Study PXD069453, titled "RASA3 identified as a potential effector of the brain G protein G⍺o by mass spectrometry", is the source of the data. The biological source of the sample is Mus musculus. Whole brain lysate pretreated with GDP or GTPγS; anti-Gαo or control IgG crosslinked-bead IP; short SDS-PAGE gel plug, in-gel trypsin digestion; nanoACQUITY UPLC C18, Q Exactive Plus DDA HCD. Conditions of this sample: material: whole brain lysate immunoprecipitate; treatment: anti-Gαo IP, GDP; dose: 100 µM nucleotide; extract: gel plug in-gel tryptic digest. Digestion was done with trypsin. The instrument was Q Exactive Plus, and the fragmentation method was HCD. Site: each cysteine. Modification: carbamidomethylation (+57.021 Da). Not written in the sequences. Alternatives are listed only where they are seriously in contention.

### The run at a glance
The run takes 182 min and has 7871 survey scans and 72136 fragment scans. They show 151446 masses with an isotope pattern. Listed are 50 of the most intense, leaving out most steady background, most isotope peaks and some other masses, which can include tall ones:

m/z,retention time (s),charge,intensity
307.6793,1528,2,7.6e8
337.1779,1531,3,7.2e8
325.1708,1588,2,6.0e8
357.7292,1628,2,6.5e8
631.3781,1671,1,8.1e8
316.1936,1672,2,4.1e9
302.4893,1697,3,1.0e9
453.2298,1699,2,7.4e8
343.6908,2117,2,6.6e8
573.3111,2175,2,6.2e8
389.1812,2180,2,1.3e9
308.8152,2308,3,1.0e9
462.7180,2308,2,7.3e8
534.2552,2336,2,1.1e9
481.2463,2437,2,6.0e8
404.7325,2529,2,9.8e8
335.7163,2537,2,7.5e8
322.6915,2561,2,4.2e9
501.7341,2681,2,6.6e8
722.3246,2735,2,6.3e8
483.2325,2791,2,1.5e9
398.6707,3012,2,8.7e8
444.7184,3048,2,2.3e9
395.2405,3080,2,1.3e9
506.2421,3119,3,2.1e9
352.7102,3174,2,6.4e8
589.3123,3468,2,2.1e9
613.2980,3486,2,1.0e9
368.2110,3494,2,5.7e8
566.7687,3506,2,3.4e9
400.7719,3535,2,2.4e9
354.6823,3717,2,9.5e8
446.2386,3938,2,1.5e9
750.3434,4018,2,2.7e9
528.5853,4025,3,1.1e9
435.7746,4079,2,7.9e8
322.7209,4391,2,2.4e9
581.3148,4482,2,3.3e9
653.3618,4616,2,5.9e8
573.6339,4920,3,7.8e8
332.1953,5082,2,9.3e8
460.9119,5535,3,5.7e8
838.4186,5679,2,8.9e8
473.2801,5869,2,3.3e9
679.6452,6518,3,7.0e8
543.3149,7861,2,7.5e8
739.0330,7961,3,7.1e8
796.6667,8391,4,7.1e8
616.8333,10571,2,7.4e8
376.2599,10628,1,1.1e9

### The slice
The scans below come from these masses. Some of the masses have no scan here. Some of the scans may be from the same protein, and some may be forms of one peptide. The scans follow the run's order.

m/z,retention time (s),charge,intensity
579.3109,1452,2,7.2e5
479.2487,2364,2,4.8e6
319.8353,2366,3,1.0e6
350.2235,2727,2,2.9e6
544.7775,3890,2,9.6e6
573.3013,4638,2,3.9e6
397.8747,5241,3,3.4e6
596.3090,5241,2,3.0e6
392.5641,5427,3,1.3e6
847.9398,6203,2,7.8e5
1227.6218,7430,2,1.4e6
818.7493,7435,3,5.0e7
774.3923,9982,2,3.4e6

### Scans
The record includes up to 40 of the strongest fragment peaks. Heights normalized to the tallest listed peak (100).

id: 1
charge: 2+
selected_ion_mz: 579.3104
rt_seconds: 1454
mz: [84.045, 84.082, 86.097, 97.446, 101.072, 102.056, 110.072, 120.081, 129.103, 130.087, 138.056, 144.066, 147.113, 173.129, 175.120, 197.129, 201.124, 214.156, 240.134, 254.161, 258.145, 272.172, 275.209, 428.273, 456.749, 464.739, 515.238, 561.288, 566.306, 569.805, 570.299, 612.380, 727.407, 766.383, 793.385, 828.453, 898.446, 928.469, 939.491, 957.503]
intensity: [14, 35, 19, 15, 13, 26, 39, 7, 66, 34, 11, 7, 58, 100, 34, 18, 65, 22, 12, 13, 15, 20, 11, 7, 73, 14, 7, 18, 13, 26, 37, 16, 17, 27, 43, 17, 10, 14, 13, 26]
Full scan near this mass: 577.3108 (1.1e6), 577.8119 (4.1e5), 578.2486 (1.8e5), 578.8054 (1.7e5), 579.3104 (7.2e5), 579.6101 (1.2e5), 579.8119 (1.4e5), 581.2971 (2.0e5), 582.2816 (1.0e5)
Hits:
1) SLETN[+0.9840]THVKK: 99%
Peaks accounted for: imm(E-H2O) = 84.045, imm(K-NH3) = 84.082, imm(L/I) = 86.097, imm(E) = 102.056, imm(H) = 110.072, y1-H2O = 129.103, y1-NH3 = 130.087, y1 = 147.113, a2 = 173.129, b2 = 201.124, y2 = 275.209, parent-H2O^2 = 570.299, y5 = 612.380, y6 = 727.407, y7 = 828.453, y8-H2O = 939.491, y8 = 957.503

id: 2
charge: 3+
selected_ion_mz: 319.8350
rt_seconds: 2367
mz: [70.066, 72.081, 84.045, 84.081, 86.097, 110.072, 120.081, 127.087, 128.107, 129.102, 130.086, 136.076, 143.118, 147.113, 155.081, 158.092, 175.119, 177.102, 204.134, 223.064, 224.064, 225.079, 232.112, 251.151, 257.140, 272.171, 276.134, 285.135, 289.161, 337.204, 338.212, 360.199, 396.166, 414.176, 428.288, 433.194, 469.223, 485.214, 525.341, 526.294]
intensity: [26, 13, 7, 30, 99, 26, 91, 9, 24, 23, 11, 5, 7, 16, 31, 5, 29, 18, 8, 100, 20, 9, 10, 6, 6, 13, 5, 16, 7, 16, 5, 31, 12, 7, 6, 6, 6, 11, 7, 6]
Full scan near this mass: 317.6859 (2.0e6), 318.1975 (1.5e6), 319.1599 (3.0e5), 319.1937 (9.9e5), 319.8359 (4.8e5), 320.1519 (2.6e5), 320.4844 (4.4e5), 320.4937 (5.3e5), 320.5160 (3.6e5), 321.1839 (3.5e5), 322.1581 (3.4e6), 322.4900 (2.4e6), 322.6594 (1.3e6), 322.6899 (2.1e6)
Hits:
1) HFEALANR: 99%
Peaks accounted for: imm(E-H2O) = 84.045, imm(L/I) = 86.097, imm(H) = 110.072, imm(F) = 120.081, y1-NH3 = 158.092, y1 = 175.119, a2 = 257.140, b2 = 285.135, y2 = 289.161, y3 = 360.199, b3-H2O = 396.166, b3 = 414.176, b4 = 485.214

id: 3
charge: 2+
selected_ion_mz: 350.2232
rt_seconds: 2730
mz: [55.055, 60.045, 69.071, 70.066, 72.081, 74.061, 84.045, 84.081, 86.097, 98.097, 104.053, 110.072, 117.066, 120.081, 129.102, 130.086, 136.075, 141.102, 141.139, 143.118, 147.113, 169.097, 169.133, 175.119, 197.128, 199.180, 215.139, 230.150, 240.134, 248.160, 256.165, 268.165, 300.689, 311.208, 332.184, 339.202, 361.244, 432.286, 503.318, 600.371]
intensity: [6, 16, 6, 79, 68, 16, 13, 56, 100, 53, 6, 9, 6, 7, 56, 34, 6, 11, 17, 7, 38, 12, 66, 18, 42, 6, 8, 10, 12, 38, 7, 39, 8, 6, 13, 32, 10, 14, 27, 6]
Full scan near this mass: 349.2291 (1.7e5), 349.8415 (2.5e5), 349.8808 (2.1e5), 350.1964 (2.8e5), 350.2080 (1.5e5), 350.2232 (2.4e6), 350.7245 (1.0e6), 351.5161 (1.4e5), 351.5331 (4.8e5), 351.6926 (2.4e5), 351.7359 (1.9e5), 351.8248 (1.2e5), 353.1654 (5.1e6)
Hits: no confident match

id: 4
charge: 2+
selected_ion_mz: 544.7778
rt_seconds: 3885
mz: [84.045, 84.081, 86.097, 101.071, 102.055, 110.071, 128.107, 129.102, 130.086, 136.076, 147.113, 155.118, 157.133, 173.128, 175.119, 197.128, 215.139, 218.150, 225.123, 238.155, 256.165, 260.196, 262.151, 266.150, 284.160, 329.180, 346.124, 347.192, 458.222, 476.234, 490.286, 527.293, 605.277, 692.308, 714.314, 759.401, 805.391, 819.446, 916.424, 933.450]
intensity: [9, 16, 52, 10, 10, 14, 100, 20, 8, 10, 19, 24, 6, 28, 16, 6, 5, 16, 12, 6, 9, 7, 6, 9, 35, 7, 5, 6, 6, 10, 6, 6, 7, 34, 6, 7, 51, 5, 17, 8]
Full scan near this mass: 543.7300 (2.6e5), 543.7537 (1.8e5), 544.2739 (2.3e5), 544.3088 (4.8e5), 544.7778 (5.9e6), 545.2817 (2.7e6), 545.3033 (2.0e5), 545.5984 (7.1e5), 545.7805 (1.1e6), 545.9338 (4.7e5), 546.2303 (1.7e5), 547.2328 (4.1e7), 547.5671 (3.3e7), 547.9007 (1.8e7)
Hits:
1) [+26.0157]-ENDTLTEIK: 70%
Peaks accounted for: imm(E-H2O) = 84.045, imm(K-NH3) = 84.081, imm(L/I) = 86.097, imm(E) = 102.055, y1-H2O = 129.102, y1-NH3 = 130.086, y1 = 147.113, y2 = 260.196, y4 = 490.286, y7 = 819.446

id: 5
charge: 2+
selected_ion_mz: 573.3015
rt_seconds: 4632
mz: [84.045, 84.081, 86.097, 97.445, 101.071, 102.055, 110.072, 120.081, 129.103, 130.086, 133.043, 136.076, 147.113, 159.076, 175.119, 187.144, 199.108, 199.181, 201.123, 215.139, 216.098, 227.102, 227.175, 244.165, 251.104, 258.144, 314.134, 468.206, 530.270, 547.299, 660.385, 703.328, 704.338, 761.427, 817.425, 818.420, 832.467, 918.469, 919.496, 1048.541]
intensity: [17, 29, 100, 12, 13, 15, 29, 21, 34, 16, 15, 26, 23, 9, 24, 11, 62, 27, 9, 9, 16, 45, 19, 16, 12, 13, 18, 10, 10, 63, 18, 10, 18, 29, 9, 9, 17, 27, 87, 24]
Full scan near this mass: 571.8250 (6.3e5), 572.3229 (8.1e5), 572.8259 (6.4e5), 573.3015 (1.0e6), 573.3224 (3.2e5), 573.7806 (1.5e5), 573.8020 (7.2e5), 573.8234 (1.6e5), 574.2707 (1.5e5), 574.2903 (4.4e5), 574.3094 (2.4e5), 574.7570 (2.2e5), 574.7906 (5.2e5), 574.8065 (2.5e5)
Hits:
1) PESATLPAGFR: 99%
Peaks accounted for: imm(E-H2O) = 84.045, imm(L/I) = 86.097, imm(E) = 102.055, imm(F) = 120.081, internal SA = 159.076, y1 = 175.119, internal TL-CO = 187.144, a2 = 199.108, internal TL = 215.139, b2 = 227.102, b3 = 314.134, b5-H2O = 468.206, y5-NH3 = 530.270, y5 = 547.299, y6 = 660.385, y7 = 761.427, y8 = 832.467, y9 = 919.496, y10 = 1048.541

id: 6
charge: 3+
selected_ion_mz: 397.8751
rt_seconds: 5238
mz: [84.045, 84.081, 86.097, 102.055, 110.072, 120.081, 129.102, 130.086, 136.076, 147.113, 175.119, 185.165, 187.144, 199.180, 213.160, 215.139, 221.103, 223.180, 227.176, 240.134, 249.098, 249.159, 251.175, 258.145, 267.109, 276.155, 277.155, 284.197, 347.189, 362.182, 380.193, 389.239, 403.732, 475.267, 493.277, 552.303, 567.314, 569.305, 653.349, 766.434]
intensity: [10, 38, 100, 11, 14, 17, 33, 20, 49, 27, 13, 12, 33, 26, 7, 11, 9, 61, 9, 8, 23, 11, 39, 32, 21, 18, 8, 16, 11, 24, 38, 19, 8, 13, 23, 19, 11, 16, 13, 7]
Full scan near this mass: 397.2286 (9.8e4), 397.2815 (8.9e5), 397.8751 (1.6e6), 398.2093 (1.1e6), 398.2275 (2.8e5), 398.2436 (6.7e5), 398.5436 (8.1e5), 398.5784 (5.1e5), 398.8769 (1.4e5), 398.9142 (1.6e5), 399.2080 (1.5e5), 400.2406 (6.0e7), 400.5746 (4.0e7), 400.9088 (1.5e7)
Hits:
1) EHLLM[+15.9949]YLEK: 99%
Peaks accounted for: imm(E-H2O) = 84.045, imm(K-NH3) = 84.081, imm(L/I) = 86.097, a1 = 102.055, imm(H) = 110.072, y1-H2O = 129.102, y1-NH3 = 130.086, imm(Y) = 136.076, y1 = 147.113, internal LL-CO = 199.180, internal LL = 227.176, b2-H2O = 249.098, internal YL-CO = 249.159, y2-H2O = 258.145, b2 = 267.109, y2 = 276.155, internal YL = 277.155, b3-H2O = 362.182, b3 = 380.193, y3 = 389.239, b4-H2O = 475.267, b4 = 493.277, y4 = 552.303

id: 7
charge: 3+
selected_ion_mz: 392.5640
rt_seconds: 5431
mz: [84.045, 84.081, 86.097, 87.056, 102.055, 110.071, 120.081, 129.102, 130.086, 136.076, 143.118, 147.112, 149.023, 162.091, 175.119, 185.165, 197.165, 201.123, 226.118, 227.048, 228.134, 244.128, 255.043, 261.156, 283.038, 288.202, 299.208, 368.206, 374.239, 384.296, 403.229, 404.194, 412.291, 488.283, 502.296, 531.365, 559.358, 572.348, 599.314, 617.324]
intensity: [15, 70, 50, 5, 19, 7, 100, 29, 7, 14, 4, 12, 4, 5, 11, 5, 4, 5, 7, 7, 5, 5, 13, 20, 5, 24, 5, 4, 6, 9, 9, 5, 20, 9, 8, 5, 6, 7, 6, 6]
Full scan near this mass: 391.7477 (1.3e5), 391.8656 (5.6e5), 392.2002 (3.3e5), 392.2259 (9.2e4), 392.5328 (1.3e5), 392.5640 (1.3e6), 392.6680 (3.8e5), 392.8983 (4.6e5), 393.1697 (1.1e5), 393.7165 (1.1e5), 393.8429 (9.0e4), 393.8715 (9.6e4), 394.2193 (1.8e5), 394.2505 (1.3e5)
Hits:
1) KLGIFENLNK: 99%
Peaks accounted for: imm(E-H2O) = 84.045, imm(K-NH3) = 84.081, imm(L/I) = 86.097, imm(N) = 87.056, imm(E) = 102.055, imm(F) = 120.081, y1-H2O = 129.102, y1-NH3 = 130.086, y1 = 147.112, internal NL = 228.134, y2-NH3 = 244.128, y2 = 261.156, b3 = 299.208, y3 = 374.239, a4 = 384.296, b4 = 412.291, y4 = 488.283, a5 = 531.365, b5 = 559.358, y5-H2O = 599.314, y5 = 617.324

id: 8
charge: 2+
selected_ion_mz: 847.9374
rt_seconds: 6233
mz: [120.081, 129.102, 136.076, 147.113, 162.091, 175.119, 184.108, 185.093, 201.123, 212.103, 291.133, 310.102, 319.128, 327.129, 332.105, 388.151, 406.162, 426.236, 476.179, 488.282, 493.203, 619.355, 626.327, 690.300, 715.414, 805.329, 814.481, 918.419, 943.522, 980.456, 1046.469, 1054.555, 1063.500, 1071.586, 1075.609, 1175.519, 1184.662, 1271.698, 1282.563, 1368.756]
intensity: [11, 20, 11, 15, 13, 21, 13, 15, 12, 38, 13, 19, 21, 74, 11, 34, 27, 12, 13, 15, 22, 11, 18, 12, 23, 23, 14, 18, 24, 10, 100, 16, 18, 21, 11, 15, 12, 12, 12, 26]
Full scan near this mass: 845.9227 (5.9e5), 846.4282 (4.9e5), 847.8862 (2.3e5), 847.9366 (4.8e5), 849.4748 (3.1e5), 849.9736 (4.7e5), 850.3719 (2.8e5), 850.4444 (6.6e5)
Hits:
1) [+26.0157]-ANDPSLQEVNLNNIK: 80%
Peaks accounted for: y1-H2O = 129.102, y1 = 147.113, a2 = 184.108, internal PS = 185.093, internal SL = 201.123, b2 = 212.103, b3-NH3 = 310.102, b3 = 327.129, internal PSLQ = 426.236, y4 = 488.282, b5-H2O = 493.203, y6 = 715.414, y7 = 814.481, y8 = 943.522, b9 = 980.456, y9-NH3 = 1054.555, y9 = 1071.586, y10 = 1184.662, y11 = 1271.698, y12 = 1368.756

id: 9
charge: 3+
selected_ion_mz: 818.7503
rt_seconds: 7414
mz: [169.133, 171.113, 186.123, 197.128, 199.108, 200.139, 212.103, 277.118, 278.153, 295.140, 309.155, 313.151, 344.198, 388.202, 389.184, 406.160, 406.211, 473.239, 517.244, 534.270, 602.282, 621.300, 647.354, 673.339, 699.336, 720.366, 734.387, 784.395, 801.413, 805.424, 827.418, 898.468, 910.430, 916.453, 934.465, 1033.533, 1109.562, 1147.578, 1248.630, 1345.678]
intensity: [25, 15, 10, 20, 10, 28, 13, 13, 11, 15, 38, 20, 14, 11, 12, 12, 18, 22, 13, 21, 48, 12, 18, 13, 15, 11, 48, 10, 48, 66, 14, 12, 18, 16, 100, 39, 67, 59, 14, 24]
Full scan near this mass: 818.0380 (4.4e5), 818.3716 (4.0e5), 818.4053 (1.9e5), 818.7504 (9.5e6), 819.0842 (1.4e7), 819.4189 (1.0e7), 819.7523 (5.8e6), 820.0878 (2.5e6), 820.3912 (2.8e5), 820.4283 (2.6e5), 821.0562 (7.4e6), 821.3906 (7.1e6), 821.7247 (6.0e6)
Hits:
1) AKPVFEEPPNPTNVEASLQQMK: 99%
Peaks accounted for: internal PV-CO = 169.133, internal PT-CO = 171.113, internal PV = 197.128, internal PT = 199.108, b2 = 200.139, internal PN = 212.103, internal FE = 277.118, y2 = 278.153, internal NPT-H2O = 295.140, internal PPN = 309.155, internal NPT = 313.151, internal PVF = 344.198, y3-H2O = 388.202, y3-NH3 = 389.184, internal FEE = 406.160, y3 = 406.211, internal PVFE = 473.239, y4-NH3 = 517.244, y4 = 534.270, internal PVFEE = 602.282, internal PPNPTN = 621.300, y5 = 647.354, y12^2 = 673.339, internal PVFEEP = 699.336, y6 = 734.387, b7-NH3 = 784.395, b7 = 801.413, y7 = 805.424, y15^2 = 827.418, b8 = 898.468, y8-H2O = 916.453, y8 = 934.465, y9 = 1033.533, b10 = 1109.562, y10 = 1147.578, y11 = 1248.630, y12 = 1345.678

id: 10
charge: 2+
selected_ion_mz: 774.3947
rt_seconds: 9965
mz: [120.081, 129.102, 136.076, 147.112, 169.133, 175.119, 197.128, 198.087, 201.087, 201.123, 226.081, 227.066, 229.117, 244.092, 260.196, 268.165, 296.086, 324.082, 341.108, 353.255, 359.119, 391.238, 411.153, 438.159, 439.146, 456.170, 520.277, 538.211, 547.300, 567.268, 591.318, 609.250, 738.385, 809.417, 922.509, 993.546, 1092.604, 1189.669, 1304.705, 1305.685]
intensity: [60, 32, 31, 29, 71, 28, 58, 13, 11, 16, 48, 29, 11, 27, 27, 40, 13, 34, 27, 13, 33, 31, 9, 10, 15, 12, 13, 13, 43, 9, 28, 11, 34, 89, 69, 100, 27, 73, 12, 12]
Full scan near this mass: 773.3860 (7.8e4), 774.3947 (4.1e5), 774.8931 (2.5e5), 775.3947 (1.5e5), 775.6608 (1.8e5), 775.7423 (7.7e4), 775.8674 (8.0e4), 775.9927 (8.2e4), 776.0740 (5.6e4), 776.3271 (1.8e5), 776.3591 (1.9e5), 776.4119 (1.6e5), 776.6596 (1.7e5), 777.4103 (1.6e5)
Hits:
1) [+42.0106]-SNDPVALAFAEMLK: 50%
Peaks accounted for: imm(F) = 120.081, y1-H2O = 129.102, y1 = 147.112, internal PV-CO = 169.133, internal PV = 197.128, internal AE = 201.087, b2-H2O = 226.081, b2-NH3 = 227.066, b2 = 244.092, y2 = 260.196, internal PVA = 268.165, b3-H2O = 341.108, b3 = 359.119, y3 = 391.238, b4-H2O = 438.159, b4-NH3 = 439.146, b4 = 456.170, y4 = 520.277, b5-NH3 = 538.211, y5 = 591.318, b6-NH3 = 609.250, y6 = 738.385, y7 = 809.417, y8 = 922.509, y9 = 993.546, y10 = 1092.604, y11 = 1189.669, y12 = 1304.705

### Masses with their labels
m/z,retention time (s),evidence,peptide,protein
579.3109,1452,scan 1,SLETN[+0.9840]THVKK,Tmod2
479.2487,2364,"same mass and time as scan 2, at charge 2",HFEALANR,Sec23a
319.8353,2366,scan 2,HFEALANR,Sec23a
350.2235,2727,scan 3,unknown,-
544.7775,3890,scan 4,[+26.0157]-ENDTLTEIK (uncertain),"Tmod2, if the peptide is right"
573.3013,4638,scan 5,PESATLPAGFR,Tmod2
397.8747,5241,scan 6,EHLLM[+15.9949]YLEK,Tmod2
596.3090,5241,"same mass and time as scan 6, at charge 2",EHLLM[+15.9949]YLEK,Tmod2
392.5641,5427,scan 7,KLGIFENLNK,Mtmr1
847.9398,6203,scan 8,[+26.0157]-ANDPSLQEVNLNNIK (uncertain),"Tmod2, if the peptide is right"
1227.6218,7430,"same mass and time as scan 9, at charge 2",AKPVFEEPPNPTNVEASLQQMK,Tmod2
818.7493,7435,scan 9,AKPVFEEPPNPTNVEASLQQMK,Tmod2
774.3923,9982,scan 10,[+42.0106]-SNDPVALAFAEMLK (uncertain),"Tmod2, if the peptide is right"

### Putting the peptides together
- Scans 1, 5, 6 and 9: 4 peptides of Tropomodulin-2 (Tmod2, Q9JKK7). These scans cover residues 41-51, 67-75, 172-193 and 221-230 of its 351 residues. Scans 4, 8 and 10 may belong here too.